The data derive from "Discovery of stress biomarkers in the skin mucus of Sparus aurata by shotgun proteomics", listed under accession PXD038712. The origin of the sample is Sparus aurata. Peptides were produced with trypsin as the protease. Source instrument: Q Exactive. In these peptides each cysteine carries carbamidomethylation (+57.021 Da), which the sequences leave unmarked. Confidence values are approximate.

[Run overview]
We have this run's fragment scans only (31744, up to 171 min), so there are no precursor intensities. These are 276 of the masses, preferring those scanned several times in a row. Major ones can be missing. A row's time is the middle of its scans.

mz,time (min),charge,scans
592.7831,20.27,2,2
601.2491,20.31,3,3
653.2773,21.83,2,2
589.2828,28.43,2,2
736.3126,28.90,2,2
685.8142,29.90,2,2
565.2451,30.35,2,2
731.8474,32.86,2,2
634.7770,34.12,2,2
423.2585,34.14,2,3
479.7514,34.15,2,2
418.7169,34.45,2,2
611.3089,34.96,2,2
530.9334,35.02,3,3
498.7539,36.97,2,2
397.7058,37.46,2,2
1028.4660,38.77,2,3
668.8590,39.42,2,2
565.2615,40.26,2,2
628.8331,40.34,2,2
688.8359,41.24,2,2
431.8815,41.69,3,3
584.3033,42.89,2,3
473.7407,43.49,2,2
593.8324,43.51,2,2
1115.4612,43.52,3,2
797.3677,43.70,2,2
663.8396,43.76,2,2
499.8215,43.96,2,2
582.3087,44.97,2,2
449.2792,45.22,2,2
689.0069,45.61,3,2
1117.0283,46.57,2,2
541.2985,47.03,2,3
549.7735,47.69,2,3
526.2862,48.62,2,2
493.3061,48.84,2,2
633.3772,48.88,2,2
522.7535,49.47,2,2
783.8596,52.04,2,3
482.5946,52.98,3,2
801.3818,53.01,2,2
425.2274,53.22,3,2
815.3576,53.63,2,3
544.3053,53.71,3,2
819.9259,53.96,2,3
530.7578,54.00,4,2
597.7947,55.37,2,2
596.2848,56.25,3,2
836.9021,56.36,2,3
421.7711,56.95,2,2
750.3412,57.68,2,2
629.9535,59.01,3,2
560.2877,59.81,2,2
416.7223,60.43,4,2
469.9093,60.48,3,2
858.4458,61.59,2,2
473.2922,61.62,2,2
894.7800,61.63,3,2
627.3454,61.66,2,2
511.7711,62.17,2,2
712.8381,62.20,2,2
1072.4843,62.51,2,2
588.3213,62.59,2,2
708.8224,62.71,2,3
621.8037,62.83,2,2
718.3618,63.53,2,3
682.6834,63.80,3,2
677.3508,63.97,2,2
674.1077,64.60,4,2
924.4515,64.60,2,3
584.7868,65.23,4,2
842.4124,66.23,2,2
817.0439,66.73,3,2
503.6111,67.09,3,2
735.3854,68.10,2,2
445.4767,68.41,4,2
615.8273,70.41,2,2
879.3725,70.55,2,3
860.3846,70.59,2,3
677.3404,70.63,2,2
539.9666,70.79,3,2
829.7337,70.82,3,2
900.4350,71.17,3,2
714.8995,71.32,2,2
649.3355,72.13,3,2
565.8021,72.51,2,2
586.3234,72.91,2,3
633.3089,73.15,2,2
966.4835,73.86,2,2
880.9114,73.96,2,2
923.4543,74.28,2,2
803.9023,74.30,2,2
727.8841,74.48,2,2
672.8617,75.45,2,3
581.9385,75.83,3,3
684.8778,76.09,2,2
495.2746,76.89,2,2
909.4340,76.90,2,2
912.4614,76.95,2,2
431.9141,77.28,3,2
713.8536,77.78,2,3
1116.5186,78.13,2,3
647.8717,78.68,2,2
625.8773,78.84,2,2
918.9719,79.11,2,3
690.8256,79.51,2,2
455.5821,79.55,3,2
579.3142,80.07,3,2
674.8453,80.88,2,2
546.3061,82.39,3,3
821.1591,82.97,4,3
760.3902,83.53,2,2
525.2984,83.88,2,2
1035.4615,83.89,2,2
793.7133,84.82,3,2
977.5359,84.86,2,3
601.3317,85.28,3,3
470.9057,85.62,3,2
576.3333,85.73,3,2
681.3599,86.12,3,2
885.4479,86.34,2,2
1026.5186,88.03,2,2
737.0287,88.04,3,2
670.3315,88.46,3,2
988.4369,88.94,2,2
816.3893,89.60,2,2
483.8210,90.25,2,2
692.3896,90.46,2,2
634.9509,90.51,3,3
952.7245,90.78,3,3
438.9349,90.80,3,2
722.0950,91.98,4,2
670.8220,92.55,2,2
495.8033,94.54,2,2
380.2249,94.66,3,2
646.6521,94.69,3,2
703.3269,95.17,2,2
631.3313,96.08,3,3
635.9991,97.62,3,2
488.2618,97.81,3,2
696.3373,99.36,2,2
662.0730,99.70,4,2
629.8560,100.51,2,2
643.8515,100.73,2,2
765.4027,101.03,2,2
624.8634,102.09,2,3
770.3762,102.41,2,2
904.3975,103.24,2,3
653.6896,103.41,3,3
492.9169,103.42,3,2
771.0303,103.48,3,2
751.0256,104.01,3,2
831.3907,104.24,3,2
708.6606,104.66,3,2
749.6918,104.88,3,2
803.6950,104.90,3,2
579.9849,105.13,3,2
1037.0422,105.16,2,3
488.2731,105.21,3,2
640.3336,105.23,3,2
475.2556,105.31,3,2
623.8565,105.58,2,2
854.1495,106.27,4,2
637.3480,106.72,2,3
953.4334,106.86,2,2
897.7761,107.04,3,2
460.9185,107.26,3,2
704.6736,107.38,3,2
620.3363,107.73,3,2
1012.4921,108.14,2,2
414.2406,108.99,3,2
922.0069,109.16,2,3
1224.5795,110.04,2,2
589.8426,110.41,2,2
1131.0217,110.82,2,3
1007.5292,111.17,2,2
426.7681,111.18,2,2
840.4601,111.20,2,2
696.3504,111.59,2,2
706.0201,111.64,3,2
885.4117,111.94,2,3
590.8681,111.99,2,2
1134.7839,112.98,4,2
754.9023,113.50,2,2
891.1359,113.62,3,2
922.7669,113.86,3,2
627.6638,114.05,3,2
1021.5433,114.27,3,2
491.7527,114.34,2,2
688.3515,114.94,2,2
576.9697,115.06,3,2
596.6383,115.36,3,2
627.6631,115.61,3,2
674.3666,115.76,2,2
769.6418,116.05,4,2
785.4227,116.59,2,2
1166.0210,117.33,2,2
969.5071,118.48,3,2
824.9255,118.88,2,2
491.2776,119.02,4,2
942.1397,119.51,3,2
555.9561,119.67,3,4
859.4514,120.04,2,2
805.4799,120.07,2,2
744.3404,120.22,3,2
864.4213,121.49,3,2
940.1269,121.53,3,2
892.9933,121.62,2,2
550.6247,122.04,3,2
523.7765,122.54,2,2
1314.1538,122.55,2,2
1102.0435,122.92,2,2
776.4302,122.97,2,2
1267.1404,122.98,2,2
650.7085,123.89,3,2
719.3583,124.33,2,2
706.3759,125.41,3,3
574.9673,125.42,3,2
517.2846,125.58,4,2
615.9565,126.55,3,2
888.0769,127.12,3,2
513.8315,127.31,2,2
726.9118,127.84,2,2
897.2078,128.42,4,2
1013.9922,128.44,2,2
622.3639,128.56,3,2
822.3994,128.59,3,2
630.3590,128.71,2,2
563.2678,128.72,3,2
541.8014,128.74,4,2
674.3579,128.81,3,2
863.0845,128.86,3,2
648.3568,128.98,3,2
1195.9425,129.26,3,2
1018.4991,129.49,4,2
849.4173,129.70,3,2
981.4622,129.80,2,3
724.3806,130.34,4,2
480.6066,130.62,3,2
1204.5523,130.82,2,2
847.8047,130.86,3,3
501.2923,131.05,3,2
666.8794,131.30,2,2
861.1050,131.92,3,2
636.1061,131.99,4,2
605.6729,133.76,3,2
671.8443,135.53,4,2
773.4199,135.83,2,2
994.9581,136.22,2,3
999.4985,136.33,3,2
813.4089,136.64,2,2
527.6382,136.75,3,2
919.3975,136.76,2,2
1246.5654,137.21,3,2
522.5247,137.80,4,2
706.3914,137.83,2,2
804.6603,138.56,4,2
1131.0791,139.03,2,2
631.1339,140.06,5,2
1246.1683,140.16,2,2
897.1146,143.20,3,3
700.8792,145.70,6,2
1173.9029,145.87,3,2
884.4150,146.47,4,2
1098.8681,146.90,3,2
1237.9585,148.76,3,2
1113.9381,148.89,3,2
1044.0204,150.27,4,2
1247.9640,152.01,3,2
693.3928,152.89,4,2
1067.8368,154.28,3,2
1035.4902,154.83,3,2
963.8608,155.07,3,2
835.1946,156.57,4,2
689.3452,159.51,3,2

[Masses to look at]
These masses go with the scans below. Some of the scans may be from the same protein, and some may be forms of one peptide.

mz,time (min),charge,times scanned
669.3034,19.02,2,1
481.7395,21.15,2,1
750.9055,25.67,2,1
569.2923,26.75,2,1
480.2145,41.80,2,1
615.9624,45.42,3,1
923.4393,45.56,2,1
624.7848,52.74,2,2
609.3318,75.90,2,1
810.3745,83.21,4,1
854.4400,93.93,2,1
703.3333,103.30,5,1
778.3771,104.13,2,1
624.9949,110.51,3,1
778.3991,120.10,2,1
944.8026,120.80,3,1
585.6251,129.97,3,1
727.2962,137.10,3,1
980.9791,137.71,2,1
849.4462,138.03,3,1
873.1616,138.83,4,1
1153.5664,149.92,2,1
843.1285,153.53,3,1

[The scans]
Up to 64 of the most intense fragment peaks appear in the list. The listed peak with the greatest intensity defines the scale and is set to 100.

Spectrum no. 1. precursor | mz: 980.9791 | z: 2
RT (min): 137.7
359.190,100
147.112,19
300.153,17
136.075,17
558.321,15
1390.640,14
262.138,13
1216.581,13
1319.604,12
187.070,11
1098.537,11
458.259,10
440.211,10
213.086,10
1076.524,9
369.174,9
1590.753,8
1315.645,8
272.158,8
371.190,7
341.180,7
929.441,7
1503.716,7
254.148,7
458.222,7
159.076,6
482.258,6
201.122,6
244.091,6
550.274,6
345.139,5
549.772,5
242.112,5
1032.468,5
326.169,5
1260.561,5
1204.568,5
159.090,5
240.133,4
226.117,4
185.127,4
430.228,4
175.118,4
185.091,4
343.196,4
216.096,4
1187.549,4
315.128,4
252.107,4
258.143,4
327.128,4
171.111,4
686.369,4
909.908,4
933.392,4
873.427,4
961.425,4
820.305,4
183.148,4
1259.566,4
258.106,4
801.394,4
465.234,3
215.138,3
Fragment assignments:
ion	m/z
y1 +K	147.112
y2 +D	262.138
y3 +P	359.190
y4 +V	458.259
y6 +DL	686.369
y7 +D	801.394
y9 +FQ	1076.524
y10 +Q	1204.568
y11 +D	1319.604
y12 +A	1390.640
y14 +SL	1590.753
b2 +GE	187.070
b3 +I	300.153
b4 +A	371.190
b5 +S	458.222
y3-H2O	341.180
y10-NH3	1187.549
b5-H2O	440.211
a2	159.076
a3	272.158
a4	343.196
a5	430.228
internal PD-CO	185.091
internal IA	185.127
internal SL	201.122
internal PD	213.086
internal DQ-CO	216.096
internal DQ	244.091
internal ADQ	315.128
Matches:
1. GEIASLADQFQDDLVPDK, 99%
From: Aconitate hydratase, mitochondrial (ACO2, A0A671VX76)

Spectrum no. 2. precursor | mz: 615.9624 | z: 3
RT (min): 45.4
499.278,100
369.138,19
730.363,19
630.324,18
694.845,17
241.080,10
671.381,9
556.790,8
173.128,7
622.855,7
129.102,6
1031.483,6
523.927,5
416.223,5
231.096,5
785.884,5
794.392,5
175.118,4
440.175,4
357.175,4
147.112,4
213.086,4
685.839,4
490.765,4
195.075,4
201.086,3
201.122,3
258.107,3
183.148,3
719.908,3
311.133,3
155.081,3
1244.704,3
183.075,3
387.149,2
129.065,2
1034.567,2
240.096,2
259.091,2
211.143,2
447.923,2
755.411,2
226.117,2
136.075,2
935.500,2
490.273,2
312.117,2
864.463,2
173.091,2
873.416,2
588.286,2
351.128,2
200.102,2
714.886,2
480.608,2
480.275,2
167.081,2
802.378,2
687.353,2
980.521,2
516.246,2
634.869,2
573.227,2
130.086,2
Fragment assignments:
ion	m/z
y1 +R	175.118
y4 +PGS	416.223
y9++	499.278
y10++ +D	556.790
y11++ +F	630.324
y12++ +E	694.845
y13++ +A	730.363
y14++ +Q	794.392
b2 +EE	259.091
b3 +Q	387.149
y4-NH3++	200.102
y7-NH3	755.411
y9-NH3	980.521
y9-H2O++	490.273
y9-NH3++	490.765
y12-H2O++	685.839
y14-NH3++	785.884
b2-H2O	241.080
b3-H2O	369.138
b4-H2O	440.175
a2	231.096
internal PG	155.081
internal AE-CO	173.091
internal TV-CO	173.128
internal AE-H2O	183.075
internal AE	201.086
internal TV	201.122
internal DP	213.086
internal PQ	226.117
internal EQ-H2O	240.096
internal EQ	258.107
Matches:
1. EEQAEFDPQTVRPGSR, 99%
From: ubiquitinyl hydrolase 1 (USP9X, A0A671XZ45)

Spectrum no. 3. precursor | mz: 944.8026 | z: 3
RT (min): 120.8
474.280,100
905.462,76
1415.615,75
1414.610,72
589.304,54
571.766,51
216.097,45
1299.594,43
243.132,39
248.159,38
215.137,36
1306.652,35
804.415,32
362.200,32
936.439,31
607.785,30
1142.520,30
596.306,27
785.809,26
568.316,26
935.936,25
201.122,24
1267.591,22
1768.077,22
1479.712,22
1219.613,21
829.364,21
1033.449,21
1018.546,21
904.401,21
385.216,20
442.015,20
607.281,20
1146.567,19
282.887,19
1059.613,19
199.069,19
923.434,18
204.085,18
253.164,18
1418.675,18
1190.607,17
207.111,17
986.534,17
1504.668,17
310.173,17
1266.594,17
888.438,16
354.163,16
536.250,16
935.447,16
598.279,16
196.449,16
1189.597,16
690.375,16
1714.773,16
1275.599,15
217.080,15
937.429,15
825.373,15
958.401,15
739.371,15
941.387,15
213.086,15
Fragment assignments:
ion	m/z
y2 +TK	248.159
y3 +N	362.200
y6 +SQL	690.375
y7 +N	804.415
y8 +T	905.462
y9 +L	1018.546
y11 +SN	1219.613
y12 +S	1306.652
b2 +EL	243.132
b7	829.364
b8 +E	958.401
b10 +LA	1142.520
y8-NH3	888.438
y13-NH3	1418.675
b3-H2O	354.163
b8-NH3	941.387
b12-H2O	1266.594
a2	215.137
b12-H2O isotope	1267.591
Matches:
1. ELESQNQELAAALESSNLTNSQLNTK, 90%
From: Golgin A2 (GOLGA2, A0A671V0P9)

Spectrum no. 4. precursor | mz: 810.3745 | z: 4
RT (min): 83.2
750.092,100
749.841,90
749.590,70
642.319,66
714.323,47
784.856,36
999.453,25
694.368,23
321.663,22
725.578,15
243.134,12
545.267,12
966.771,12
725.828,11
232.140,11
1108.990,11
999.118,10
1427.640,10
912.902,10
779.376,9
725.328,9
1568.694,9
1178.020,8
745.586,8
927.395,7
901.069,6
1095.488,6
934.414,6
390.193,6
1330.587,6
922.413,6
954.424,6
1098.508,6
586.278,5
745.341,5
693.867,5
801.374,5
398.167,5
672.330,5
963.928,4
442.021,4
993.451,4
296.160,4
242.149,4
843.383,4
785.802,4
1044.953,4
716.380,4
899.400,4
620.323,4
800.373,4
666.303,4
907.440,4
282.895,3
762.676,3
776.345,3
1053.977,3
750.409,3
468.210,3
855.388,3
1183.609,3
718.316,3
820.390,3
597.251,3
Fragment assignments:
ion	m/z
y2 +GR	232.140
y5 +PSE	545.267
y6 +P	642.319
y6++	321.663
y7 +H	779.376
y7++	390.193
y8 +Q	907.440
y10++ +TY	586.278
y14	1568.694
y14++	784.856
y20+++	762.676
y21+++ +L	800.373
y22+++ +E	843.383
y25+++ +TGD	934.414
y26+++ +P	966.771
y26++++	725.328
y27+++ +P	999.118
y27++++	749.590
b2 +LE	243.134
y14-NH3++	776.345
internal PPT	296.160
internal DPGQ	398.167
internal PPTGD	468.210
internal PPTGDE	597.251
internal PSRDFD	718.316
y26++++ isotope	725.578
y26++++ 2nd isotope	725.828
y27++++ isotope	749.841
y27++++ 2nd isotope	750.092
y27+++ isotope	999.453
Matches:
1. LEPPTGDELPSRDFDPGQDTYQHPPSEGR at M+1, 90%
From: Aconitate hydratase, mitochondrial (ACO2, A0A671VX76)

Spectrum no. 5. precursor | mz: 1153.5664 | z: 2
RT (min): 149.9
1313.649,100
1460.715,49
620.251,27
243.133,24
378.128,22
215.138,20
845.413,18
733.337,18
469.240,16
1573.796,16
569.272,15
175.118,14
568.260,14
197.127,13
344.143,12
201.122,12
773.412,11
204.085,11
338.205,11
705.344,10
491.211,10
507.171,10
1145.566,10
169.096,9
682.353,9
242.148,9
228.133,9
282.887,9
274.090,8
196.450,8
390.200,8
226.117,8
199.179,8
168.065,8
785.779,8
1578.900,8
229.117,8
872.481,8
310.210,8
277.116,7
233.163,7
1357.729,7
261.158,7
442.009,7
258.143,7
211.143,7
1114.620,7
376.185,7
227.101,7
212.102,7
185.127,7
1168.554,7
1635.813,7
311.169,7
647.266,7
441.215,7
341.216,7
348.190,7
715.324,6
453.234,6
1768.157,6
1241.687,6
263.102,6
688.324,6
Fragment assignments:
ion	m/z
y3 +YMK	441.215
y4 +Q	569.272
y5 +L	682.353
y6 +Y	845.413
y9 +SNV	1145.566
y11 +PA	1313.649
y12 +F	1460.715
y13 +I	1573.796
b2 +EL	243.133
b6	733.337
b3-H2O	338.205
b4-H2O	453.234
b5-H2O	568.260
b6-H2O	715.324
a2	215.138
a6	705.344
internal PA	169.096
internal ID-CO	201.122
internal ID	229.117
internal FI-CO	233.163
internal LQ	242.148
internal FI	261.158
internal DF	263.102
internal IDD	344.143
internal DFI	376.185
internal DDF	378.128
internal PASNV	469.240
internal IDDF	491.211
Matches:
1. ELIDDFIFPASNVYLQYMK, 90%
From: ubiquitinyl hydrolase 1 (USP9X, A0A671XZ45)

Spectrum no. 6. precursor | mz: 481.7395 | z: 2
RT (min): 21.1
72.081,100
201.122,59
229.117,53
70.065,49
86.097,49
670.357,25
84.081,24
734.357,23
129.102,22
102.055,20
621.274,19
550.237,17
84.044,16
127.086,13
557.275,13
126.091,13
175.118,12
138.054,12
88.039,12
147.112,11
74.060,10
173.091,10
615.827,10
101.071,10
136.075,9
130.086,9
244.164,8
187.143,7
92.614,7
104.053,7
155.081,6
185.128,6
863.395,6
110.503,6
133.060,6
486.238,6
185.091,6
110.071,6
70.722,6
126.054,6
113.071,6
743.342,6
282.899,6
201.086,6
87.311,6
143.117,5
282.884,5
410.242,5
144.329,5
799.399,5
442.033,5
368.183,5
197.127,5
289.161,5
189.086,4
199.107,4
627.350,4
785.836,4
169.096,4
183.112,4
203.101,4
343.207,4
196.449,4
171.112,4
Fragment assignments:
ion	m/z
y1 +R	175.118
y2 +N	289.161
y4 +NM[Oxidation]	550.237
y5 +A	621.274
y6 +L	734.357
y7 +E	863.395
b2 +VE	229.117
y4-CH4SO	486.238
y5-CH4SO	557.275
y6-CH4SO	670.357
y7-CH4SO	799.399
a2	201.122
internal LA	185.128
imm. V	72.081
imm. E-H2O	84.044
imm. L/I	86.097
imm. E	102.055
imm. M	104.053
Matches:
1. VELANM[Oxidation]NR, 99%
From: Ubiquitin-like modifier-activating enzyme 5 (UBA5, A0A671VZY5)

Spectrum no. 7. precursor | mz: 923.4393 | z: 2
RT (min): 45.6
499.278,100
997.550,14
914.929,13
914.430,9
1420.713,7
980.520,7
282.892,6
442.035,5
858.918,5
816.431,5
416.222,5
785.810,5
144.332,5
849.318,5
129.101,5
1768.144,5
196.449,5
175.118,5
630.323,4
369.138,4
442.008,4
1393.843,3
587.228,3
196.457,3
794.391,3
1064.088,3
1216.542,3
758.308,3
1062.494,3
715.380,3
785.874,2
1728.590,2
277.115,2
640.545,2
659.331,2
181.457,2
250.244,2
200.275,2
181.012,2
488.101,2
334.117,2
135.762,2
Same neutral mass as scan 2, in a different charge state and at about the same time. Recurring here: scan 2's y1, y4, y9++, y11++ and y14++.
Fragment assignments:
ion	m/z
y1 +R	175.118
y4 +PGS	416.222
y9	997.550
y9++	499.278
y11++ +FD	630.323
y14++ +QAE	794.391
y15++ +E	858.918
b5	587.228
b7 +FD	849.318
y9-NH3	980.520
y14-NH3++	785.874
b3-H2O	369.138
precursor-H2O++	914.430
precursor-NH3++	914.929
internal EF	277.115
Matches:
1. EEQAEFDPQTVRPGSR, 90%
From: ubiquitinyl hydrolase 1 (USP9X, A0A671XZ45)

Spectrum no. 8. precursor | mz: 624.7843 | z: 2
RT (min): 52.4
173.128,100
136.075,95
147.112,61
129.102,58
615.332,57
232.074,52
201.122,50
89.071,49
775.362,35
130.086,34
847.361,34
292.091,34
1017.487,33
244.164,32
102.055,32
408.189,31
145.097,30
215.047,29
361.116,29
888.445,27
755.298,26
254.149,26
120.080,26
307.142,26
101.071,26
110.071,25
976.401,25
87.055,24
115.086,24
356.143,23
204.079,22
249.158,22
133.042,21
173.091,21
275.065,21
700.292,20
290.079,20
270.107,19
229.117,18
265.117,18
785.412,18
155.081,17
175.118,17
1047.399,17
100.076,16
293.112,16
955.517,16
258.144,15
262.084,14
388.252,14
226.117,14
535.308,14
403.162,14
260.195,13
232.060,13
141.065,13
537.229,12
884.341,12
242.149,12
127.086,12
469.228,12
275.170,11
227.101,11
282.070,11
Fragment assignments:
ion	m/z
y1 +K	147.112
y2 +L	260.195
y5 +PEE	615.332
y6 +C	775.362
y7 +L	888.445
y8 +E	1017.487
b2 +AC	232.074
b3 +E	361.116
y1-H2O	129.102
y1-NH3	130.086
a2	204.079
internal PEE	356.143
internal CEL	403.162
internal PEEL	469.228
imm. E	102.055
imm. C(cam)	133.042
Matches:
1. ACELCPEELK, 99%
From: ubiquitinyl hydrolase 1 (USP9X, A0A671XZ45)

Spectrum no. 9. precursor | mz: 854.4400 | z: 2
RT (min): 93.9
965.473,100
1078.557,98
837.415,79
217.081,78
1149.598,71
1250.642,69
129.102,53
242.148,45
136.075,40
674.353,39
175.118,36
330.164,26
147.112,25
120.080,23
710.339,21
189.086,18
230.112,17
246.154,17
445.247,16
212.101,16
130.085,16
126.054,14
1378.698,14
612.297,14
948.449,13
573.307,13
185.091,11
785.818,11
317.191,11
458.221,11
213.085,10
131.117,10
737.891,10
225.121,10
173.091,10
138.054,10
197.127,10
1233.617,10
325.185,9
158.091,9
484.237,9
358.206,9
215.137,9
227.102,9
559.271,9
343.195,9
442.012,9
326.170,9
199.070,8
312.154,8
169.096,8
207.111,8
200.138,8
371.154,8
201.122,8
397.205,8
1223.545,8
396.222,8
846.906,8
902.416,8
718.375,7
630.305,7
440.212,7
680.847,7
Fragment assignments:
ion	m/z
y1 +R	175.118
y2 +A	246.154
y3 +A	317.191
y4 +Q	445.247
y5 +Q	573.307
y6 +T	674.353
y7 +Y	837.415
y8 +Q	965.473
y9 +L	1078.557
y10 +A	1149.598
y11 +T	1250.642
y12 +Q	1378.698
b2 +SE	217.081
b3 +L	330.164
b4 +Q	458.221
b5 +T	559.271
b6 +A	630.305
y1-NH3	158.091
y8-NH3	948.449
y11-NH3	1233.617
y12-H2O++	680.847
b2-H2O	199.070
b3-H2O	312.154
b4-H2O	440.212
b6-H2O	612.297
a2	189.086
internal TA	173.091
internal QT-H2O	212.101
internal QT	230.112
internal LQ	242.148
internal LQT-H2O	325.185
internal LQT	343.195
imm. Y	136.075
Matches:
1. SELQTALQYTQQAAR, 99%
From: Golgin A2 (GOLGA2, A0A671V0P9)

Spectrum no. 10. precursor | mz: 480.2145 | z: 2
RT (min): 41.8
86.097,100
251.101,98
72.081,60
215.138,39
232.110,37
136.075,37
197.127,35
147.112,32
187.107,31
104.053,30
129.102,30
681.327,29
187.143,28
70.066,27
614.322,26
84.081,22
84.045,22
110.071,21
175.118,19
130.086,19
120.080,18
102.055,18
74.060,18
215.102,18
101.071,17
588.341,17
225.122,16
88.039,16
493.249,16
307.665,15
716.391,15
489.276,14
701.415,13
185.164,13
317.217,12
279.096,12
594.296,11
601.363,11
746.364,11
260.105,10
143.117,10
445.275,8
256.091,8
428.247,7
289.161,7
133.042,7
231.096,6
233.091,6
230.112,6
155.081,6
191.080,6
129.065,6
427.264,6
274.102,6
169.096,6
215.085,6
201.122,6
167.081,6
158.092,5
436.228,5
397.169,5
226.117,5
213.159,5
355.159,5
Fragment assignments:
ion	m/z
y1 +R	175.118
y3 +GG	289.161
y4 +F	436.228
y5 +G	493.249
y6 +T	594.296
y7 +S	681.327
b2 +DY	279.096
y1-NH3	158.092
a1	88.039
a2	251.101
imm. T	74.060
imm. F	120.080
imm. Y	136.075
Matches:
1. DYSTGFGGR, 99%
From: Cortactin (CTTN, A0A671XRS5)

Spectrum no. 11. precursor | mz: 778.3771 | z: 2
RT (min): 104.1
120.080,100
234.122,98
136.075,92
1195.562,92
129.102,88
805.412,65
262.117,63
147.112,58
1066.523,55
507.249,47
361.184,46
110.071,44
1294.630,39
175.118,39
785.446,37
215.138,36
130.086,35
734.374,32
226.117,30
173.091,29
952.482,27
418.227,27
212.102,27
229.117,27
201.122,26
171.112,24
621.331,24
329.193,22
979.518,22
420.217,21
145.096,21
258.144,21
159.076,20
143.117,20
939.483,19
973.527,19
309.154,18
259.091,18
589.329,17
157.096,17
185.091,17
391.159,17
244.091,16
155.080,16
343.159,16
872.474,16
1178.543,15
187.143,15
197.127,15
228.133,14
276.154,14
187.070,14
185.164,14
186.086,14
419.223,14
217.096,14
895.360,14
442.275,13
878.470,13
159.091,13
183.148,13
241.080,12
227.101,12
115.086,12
Fragment assignments:
ion	m/z
y1 +R	175.118
y4 +GTS	420.217
y5 +S	507.249
y7 +NI	734.374
y8 +A	805.412
y9 +F	952.482
y10 +N	1066.523
y11 +E	1195.562
y12 +V	1294.630
b2 +NF	262.117
b3 +V	361.184
y11-NH3	1178.543
a2	234.122
internal ISG	258.144
internal VEN	343.159
internal ENF	391.159
imm. F	120.080
Matches:
1. NFVENFANISGTSR, 99%
From: Elongator complex protein 2 (ELP2, A0A671UKB2)

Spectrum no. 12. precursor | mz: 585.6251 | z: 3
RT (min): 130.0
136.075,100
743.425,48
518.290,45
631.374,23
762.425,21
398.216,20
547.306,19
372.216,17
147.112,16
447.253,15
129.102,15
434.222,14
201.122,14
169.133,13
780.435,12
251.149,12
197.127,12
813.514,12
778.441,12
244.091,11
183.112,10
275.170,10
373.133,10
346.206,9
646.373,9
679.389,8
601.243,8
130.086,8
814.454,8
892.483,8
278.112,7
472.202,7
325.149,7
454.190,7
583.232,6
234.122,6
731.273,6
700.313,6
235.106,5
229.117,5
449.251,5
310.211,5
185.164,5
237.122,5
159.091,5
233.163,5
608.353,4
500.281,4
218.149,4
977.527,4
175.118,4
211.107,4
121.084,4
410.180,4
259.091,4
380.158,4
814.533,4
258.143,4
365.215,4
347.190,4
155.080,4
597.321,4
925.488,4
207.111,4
Fragment assignments:
ion	m/z
y1 +K	147.112
y2 +A	218.149
y3 +G	275.170
y4 +A	346.206
y5 +T	447.253
y6 +A	518.290
y7 +L	631.374
y8 +F	778.441
y9 +N	892.483
b2 +EV	229.117
b4 +NE	472.202
b5 +E	601.243
b6 +V	700.313
y1-H2O	129.102
y1-NH3	130.086
y3-NH3	258.143
y6-H2O	500.281
b2-H2O	211.107
b3-H2O	325.149
b4-H2O	454.190
b5-H2O	583.232
a2	201.122
internal NE	244.091
internal EE	259.091
internal YN	278.112
internal NEE	373.133
imm. Y	136.075
Matches:
1. EVNEEVYNFLATAGAK, 99%
From: Aconitate hydratase, mitochondrial (ACO2, A0A671VX76)
Likely interfering peptide: IHFPLATYAPVISAEK, 3+, precursor 586.33. Ions: b2 251.149, y3 347.190, b3 398.216, y4 434.222, y5 547.306, b5 608.353, y6 646.373, b6 679.389, y7 743.425, b7 780.435, y9 977.527

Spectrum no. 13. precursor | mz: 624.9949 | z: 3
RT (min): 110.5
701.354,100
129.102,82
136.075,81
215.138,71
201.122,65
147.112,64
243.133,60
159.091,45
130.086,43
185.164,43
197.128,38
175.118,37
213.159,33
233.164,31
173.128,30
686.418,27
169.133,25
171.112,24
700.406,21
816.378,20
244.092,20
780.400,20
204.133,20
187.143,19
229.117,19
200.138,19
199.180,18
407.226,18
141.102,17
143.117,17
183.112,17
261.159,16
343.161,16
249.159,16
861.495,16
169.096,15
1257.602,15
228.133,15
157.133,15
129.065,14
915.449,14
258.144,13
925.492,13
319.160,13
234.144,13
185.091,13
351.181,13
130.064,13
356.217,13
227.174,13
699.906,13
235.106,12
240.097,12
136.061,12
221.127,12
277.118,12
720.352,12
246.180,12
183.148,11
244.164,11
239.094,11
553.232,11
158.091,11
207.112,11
Fragment assignments:
ion	m/z
y1 +K	147.112
y6	701.354
y6++	351.181
y7 +D	816.378
y8 +V	915.449
y12	1257.602
b2 +IE	243.133
b3 +L	356.217
y1-H2O	129.102
y1-NH3	130.086
a2	215.138
internal IGG	228.133
internal GGE	244.092
internal GGEV	343.161
Matches:
1. IELFIGGEVVDPADDRK, 90%
From: ubiquitinyl hydrolase 1 (USP9X, A0A671XZ45)

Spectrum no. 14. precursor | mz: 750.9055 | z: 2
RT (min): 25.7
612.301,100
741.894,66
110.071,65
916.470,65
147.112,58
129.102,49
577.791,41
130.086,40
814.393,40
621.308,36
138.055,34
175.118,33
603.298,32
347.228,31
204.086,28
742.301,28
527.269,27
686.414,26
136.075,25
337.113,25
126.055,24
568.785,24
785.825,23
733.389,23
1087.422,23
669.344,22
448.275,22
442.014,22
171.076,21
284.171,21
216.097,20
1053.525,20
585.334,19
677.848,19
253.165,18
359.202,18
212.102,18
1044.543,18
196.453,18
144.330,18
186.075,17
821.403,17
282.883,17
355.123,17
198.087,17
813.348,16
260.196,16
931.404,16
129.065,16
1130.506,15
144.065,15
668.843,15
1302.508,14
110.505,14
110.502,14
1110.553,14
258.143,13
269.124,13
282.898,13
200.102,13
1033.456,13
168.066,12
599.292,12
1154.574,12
Fragment assignments:
ion	m/z
y1 +K	147.112
y2 +L	260.196
y3 +S	347.228
y4 +T	448.275
y5 +H	585.334
b8	916.470
b9 +H	1053.525
b9++	527.269
b10 +T	1154.574
b10++	577.791
b11++ +S	621.308
b12++ +L	677.848
y1-H2O	129.102
y1-NH3	130.086
b2-NH3	253.165
b10-H2O++	568.785
b11-H2O++	612.301
b12-H2O++	668.843
precursor-H2O++	741.894
imm. H	110.071
b12-H2O++ isotope	669.344
Matches:
1. LRETVSTEHTSLK, 90%
From: Cortactin (CTTN, A0A671XRS5)

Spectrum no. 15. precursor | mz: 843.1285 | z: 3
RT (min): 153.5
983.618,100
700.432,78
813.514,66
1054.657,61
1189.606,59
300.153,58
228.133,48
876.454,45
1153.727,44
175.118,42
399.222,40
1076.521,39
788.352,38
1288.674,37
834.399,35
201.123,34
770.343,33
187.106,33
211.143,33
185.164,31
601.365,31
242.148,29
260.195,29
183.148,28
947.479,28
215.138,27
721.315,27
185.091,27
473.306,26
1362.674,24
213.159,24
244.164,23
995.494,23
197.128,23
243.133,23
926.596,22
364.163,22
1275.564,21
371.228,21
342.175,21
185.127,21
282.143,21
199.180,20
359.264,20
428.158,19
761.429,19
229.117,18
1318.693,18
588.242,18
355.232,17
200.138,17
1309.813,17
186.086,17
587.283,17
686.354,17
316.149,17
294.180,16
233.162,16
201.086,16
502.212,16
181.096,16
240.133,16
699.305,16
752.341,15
Fragment assignments:
ion	m/z
y2 +LK	260.195
y3 +V	359.264
y4 +N	473.306
y5 +Q	601.365
y6 +V	700.432
y7 +L	813.514
y8 +I	926.596
y9 +G	983.618
y10 +A	1054.657
y11 +V	1153.727
y13 +GV	1309.813
b6	588.242
b8 +SL	788.352
b13	1275.564
b4-H2O	428.158
b8-H2O	770.343
internal VAG	228.133
internal AGI	242.148
internal PTT-H2O	282.143
internal PTT	300.153
internal VQN	342.175
internal AGIL	355.232
internal SLPT	399.222
internal PTTMGV	587.283
Matches:
1. EGVCAASLPTTMGVVAGILVQNVLK, 99%
From: Ubiquitin-like modifier-activating enzyme 5 (UBA5, A0A671VZY5)

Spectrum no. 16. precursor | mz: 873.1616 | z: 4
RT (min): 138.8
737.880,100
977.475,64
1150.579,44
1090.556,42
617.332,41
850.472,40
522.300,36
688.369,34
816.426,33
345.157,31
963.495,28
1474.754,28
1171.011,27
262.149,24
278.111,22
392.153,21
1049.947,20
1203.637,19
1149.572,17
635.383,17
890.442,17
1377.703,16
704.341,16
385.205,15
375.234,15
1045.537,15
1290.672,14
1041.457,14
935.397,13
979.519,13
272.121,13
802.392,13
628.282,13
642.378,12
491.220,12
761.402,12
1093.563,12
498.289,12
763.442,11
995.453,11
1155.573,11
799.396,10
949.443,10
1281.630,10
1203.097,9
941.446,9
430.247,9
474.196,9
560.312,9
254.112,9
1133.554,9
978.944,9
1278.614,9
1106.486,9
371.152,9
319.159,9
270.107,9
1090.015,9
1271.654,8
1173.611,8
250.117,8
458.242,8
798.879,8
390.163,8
Fragment assignments:
ion	m/z
y5	560.312
y6 +G	617.332
y7 +A	688.369
y8 +Q	816.426
y9 +F	963.495
y10 +W	1149.572
y11 +E	1278.614
b17++	935.397
b19++ +TQ	1049.947
b20++ +I	1106.486
b21++ +E	1171.011
y8-NH3	799.396
y14-NH3++	802.392
Matches:
1. HSDGSQDSISLNHTFNETQIEWFQAGSALNR, 90%
From: Aconitate hydratase, mitochondrial (ACO2, A0A671VX76)

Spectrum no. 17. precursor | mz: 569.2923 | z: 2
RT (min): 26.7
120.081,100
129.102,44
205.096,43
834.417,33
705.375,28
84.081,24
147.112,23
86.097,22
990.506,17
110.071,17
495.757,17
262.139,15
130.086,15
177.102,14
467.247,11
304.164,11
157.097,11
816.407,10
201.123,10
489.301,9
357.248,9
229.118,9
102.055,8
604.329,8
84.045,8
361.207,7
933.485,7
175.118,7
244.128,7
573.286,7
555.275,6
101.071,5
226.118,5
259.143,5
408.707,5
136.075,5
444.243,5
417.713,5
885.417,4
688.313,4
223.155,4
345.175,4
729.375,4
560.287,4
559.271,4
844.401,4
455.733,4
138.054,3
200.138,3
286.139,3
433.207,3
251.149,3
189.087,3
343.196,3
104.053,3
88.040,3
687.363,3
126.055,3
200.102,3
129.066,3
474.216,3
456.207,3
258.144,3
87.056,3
Fragment assignments:
ion	m/z
y1 +K	147.112
y2 +D	262.139
y3 +V	361.207
y4 +K	489.301
y5 +D	604.329
y6 +T	705.375
y7 +E	834.417
y7++	417.713
y8 +V	933.485
y8++	467.247
y9 +G	990.506
y9++	495.757
b2 +FG	205.096
b3 +V	304.164
b4 +E	433.207
y1-H2O	129.102
y1-NH3	130.086
y2-H2O	244.128
y3-H2O	343.196
y6-H2O	687.363
y7-H2O	816.407
y7-H2O++	408.707
a2	177.102
precursor-H2O++	560.287
internal GV	157.097
internal VE-CO	201.123
internal VE	229.118
internal GVE	286.139
internal TDK	345.175
internal TDKV	444.243
internal ETDK	474.216
imm. E-H2O	84.045
imm. K-NH3	84.081
imm. D	88.040
imm. E	102.055
imm. F	120.081
Matches:
1. FGVETDKVDK, 99%
From: Cortactin (CTTN, A0A671XRS5)

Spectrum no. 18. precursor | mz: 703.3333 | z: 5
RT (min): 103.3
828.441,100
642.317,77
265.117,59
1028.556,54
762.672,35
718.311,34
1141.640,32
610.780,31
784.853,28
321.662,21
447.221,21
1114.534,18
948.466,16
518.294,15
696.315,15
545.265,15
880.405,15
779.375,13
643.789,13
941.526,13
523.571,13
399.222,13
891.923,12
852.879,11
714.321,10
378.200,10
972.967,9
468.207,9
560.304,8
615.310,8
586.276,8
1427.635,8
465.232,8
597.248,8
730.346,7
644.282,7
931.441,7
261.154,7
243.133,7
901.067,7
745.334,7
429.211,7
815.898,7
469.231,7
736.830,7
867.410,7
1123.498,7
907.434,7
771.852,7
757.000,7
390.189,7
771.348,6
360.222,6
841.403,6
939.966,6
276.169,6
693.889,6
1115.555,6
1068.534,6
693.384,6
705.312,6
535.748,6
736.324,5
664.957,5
Fragment assignments:
ion	m/z
y5	545.265
y6 +P	642.317
y6++	321.662
y7 +H	779.375
y7++	390.189
y8 +Q	907.434
y9++ +Y	535.748
y10++ +T	586.276
y11++ +D	643.789
y13++ +GQ	736.324
y14++ +P	784.853
y14+++	523.571
y20+++	762.672
b2 +FK	276.169
b4 +LE	518.294
b10	1114.534
b17++	972.967
b25-NH3++	1427.635
internal PPTGD	468.207
internal PPTGDE	597.248
internal PSRDFD	718.311
y13++ isotope	736.830
Matches:
1. FKLEPPTGDELPSRDFDPGQDTYQHPPSEGR, 90%
From: Aconitate hydratase, mitochondrial (ACO2, A0A671VX76)

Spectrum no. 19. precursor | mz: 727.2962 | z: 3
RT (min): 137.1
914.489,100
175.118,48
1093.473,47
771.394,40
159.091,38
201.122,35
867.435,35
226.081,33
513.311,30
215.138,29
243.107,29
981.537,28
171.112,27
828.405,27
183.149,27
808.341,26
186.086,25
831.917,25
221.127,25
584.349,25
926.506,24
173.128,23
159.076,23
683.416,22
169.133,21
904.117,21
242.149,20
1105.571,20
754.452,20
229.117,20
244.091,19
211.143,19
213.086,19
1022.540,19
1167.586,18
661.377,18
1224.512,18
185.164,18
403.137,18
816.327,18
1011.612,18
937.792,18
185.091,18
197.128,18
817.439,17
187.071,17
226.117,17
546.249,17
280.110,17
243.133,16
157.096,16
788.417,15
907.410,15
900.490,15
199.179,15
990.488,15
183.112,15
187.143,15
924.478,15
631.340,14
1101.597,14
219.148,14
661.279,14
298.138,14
Fragment assignments:
ion	m/z
y4	546.249
y5 +D	661.279
y6 +F	808.341
y7 +V	907.410
y9 +GE	1093.473
y10 +M	1224.512
b2 +NQ	243.107
b3 +C	403.137
b2-NH3	226.081
Matches:
1. NQCFGGEYMGEVFDHMMK, 90%
From: ubiquitinyl hydrolase 1 (USP9X, A0A671XZ45)

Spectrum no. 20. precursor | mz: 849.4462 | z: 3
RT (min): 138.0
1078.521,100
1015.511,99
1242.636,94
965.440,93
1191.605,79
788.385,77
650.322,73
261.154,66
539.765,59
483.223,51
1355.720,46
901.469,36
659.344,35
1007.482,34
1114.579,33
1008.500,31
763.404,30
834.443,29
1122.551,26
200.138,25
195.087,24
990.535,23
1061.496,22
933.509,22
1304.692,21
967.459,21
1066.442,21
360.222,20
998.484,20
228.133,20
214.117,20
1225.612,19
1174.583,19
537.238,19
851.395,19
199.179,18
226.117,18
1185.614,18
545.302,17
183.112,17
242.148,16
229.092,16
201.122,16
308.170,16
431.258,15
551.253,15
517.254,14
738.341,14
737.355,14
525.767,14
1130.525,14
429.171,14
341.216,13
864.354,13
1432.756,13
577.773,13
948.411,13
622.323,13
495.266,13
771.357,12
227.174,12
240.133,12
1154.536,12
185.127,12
Fragment assignments:
ion	m/z
y2 +NK	261.154
y3 +V	360.222
y4 +A	431.258
y5 +N	545.302
y6 +N	659.344
y7 +E	788.385
y8 +I	901.469
y9 +N	1015.511
y10 +V	1114.579
y11 +A	1185.614
y12 +G	1242.636
y13 +I	1355.720
b2 +GH	195.087
b3 +L	308.170
b5 +DN	537.238
b6 +I	650.322
b7 +S	737.355
b8 +N	851.395
b9 +N	965.440
b9++	483.223
b10 +L	1078.521
b10++	539.765
b11 +L	1191.605
b12 +I	1304.692
b14 +GA	1432.756
y7-NH3	771.357
y9-NH3	998.484
y12-NH3	1225.612
b9-NH3	948.411
b10-NH3	1061.496
b11-NH3	1174.583
a6	622.323
internal IS-H2O	183.112
internal LL-CO	199.179
internal NI-CO	200.138
internal IS	201.122
internal VN	214.117
internal LL	227.174
internal NI	228.133
internal NN	229.092
internal IGA	242.148
internal NLL	341.216
internal ENNA	429.171
Matches:
1. GHLDNISNNLLIGAVNIENNAVNK, 99%
From: Aconitate hydratase, mitochondrial (ACO2, A0A671VX76)

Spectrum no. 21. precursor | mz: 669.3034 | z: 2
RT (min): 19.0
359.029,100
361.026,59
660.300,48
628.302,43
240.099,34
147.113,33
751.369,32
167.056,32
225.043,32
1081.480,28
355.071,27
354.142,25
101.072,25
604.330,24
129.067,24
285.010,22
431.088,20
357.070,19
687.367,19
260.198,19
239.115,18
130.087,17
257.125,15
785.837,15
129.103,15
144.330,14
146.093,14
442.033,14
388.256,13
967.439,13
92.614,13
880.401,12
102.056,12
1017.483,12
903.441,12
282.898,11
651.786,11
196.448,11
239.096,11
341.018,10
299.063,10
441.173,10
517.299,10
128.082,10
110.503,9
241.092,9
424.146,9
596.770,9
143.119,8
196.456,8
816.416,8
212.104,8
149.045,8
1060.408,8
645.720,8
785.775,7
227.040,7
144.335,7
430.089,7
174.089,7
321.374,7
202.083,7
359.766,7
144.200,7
Fragment assignments:
ion	m/z
y1 +K	147.113
y2 +L	260.198
y3 +Q	388.256
y4 +E	517.299
y5 +S	604.330
y6 +M[Oxidation]	751.369
y7 +E	880.401
y8 +S	967.439
y9 +N	1081.480
b2 +QQ	257.125
y1-H2O	129.103
y1-NH3	130.087
y6-CH4SO	687.367
y7-CH4SO	816.416
y8-CH4SO	903.441
y9-CH4SO	1017.483
y10-NH3++	596.770
b2-H2O	239.115
b2-NH3	240.099
b3-NH3	354.142
b4-NH3	441.173
b9-H2O	1060.408
a1	101.072
precursor-H2O++	660.300
imm. E	102.056
Matches:
1. QQNSEM[Oxidation]SEQLK, 99%
From: Golgin A2 (GOLGA2, A0A671V0P9)

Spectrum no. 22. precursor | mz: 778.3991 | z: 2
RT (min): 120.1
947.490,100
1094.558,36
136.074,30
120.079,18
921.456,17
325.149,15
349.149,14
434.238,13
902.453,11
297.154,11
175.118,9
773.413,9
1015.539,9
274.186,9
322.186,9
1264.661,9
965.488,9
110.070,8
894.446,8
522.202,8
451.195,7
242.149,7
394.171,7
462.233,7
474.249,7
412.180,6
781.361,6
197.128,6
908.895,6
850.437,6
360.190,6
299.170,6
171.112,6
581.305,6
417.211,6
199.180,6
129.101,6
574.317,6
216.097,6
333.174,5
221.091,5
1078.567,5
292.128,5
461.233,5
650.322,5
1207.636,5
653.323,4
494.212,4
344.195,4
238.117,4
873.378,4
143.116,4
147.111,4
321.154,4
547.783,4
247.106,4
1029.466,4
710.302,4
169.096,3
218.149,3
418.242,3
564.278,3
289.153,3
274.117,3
Fragment assignments:
ion	m/z
y1 +R	175.118
y2 +V	274.186
y7	850.437
y8 +P	947.490
y8++	474.249
y9 +F	1094.558
y9++	547.783
y10 +L	1207.636
y11 +G	1264.661
b3 +GAY	292.128
b4 +G	349.149
b5 +L	462.233
y7-NH3++	417.211
b3-H2O	274.117
a4	321.154
a5	434.238
internal GL-CO	143.116
internal PA	169.096
internal GL	171.112
internal YG	221.091
imm. F	120.079
imm. Y	136.074
Matches:
1. GAYGLFPANYVEVR, 99%
From: Cortactin (CTTN, A0A671XRS5)

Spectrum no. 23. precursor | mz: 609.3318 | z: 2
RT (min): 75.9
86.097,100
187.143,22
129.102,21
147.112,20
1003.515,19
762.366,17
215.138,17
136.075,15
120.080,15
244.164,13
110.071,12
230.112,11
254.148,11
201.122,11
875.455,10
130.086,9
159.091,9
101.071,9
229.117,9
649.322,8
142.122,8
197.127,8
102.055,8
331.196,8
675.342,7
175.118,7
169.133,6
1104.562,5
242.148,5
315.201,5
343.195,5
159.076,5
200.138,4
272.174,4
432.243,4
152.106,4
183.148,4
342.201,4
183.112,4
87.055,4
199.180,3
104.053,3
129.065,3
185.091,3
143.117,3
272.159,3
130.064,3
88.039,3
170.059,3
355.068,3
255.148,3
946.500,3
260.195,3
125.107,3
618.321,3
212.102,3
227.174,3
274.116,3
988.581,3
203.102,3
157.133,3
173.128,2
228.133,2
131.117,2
Fragment assignments:
ion	m/z
y1 +K	147.112
y2 +P	244.164
y3 +S	331.196
y4 +T	432.243
y5 +W	618.321
y6 +G	675.342
y7 +S	762.366
y8 +L	875.455
y9 +A	946.500
y10 +G	1003.515
y11 +T	1104.562
b2 +LT	215.138
b3 +G	272.159
b4 +A	343.195
y1-H2O	129.102
y1-NH3	130.086
b2-H2O	197.127
b3-H2O	254.148
a2	187.143
a4	315.201
internal GA-CO	101.071
internal GA	129.065
internal TG	159.076
internal LS-CO	173.128
internal LS-H2O	183.112
internal SP	185.091
internal LS	201.122
internal TGA-H2O	212.102
internal TGA	230.112
internal GAL	242.148
imm. L/I	86.097
imm. W	159.091
Matches:
1. LTGALSGWTSPK, 99%
From: Aconitate hydratase, mitochondrial (ACO2, A0A671VX76)

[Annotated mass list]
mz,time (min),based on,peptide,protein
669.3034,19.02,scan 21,QQNSEM[Oxidation]SEQLK,GOLGA2
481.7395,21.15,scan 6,VELANM[Oxidation]NR,UBA5
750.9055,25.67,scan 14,LRETVSTEHTSLK,CTTN
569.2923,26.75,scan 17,FGVETDKVDK,CTTN
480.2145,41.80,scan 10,DYSTGFGGR,CTTN
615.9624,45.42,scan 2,EEQAEFDPQTVRPGSR,USP9X
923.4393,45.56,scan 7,EEQAEFDPQTVRPGSR,USP9X
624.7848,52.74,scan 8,ACELCPEELK,USP9X
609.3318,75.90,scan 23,LTGALSGWTSPK,ACO2
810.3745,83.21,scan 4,LEPPTGDELPSRDFDPGQDTYQHPPSEGR at M+1,ACO2
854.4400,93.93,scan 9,SELQTALQYTQQAAR,GOLGA2
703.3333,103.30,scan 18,FKLEPPTGDELPSRDFDPGQDTYQHPPSEGR,ACO2
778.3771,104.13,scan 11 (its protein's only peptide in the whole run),NFVENFANISGTSR,ELP2 (rests on one peptide)
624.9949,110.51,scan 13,IELFIGGEVVDPADDRK,USP9X
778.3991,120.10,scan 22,GAYGLFPANYVEVR,CTTN
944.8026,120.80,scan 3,ELESQNQELAAALESSNLTNSQLNTK,GOLGA2
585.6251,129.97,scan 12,EVNEEVYNFLATAGAK,ACO2
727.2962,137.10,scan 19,NQCFGGEYMGEVFDHMMK,USP9X
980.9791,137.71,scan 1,GEIASLADQFQDDLVPDK,ACO2
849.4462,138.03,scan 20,GHLDNISNNLLIGAVNIENNAVNK,ACO2
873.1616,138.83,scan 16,HSDGSQDSISLNHTFNETQIEWFQAGSALNR,ACO2
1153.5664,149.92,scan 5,ELIDDFIFPASNVYLQYMK,USP9X
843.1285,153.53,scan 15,EGVCAASLPTTMGVVAGILVQNVLK,UBA5

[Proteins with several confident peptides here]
- Scans 1, 4, 12, 16, 18, 20 and 23: 7 peptides of Aconitate hydratase, mitochondrial (ACO2, A0A671VX76). These scans cover residues 199-214, 288-299, 367-384, 576-606, 662-685 and 828-858 of its 863 residues.
- Scans 2, 5, 7, 8, 13 and 19: 5 peptides of ubiquitinyl hydrolase 1 (USP9X, A0A671XZ45). These scans cover residues 636-651, 936-952, 1473-1491, 1924-1941 and 2477-2486 of its 2603 residues.
- Scans 3, 9 and 21: 3 peptides of Golgin A2 (GOLGA2, A0A671V0P9). These scans cover residues 200-225, 277-291 and 358-368 of its 1106 residues.
- Scans 6 and 15: 2 peptides of Ubiquitin-like modifier-activating enzyme 5 (UBA5, A0A671VZY5). These scans cover residues 109-116 and 248-272 of its 404 residues.
- Scans 10, 14, 17 and 22: 4 peptides of Cortactin (CTTN, A0A671XRS5). These scans cover residues 69-81, 164-172, 210-219 and 514-527 of its 528 residues.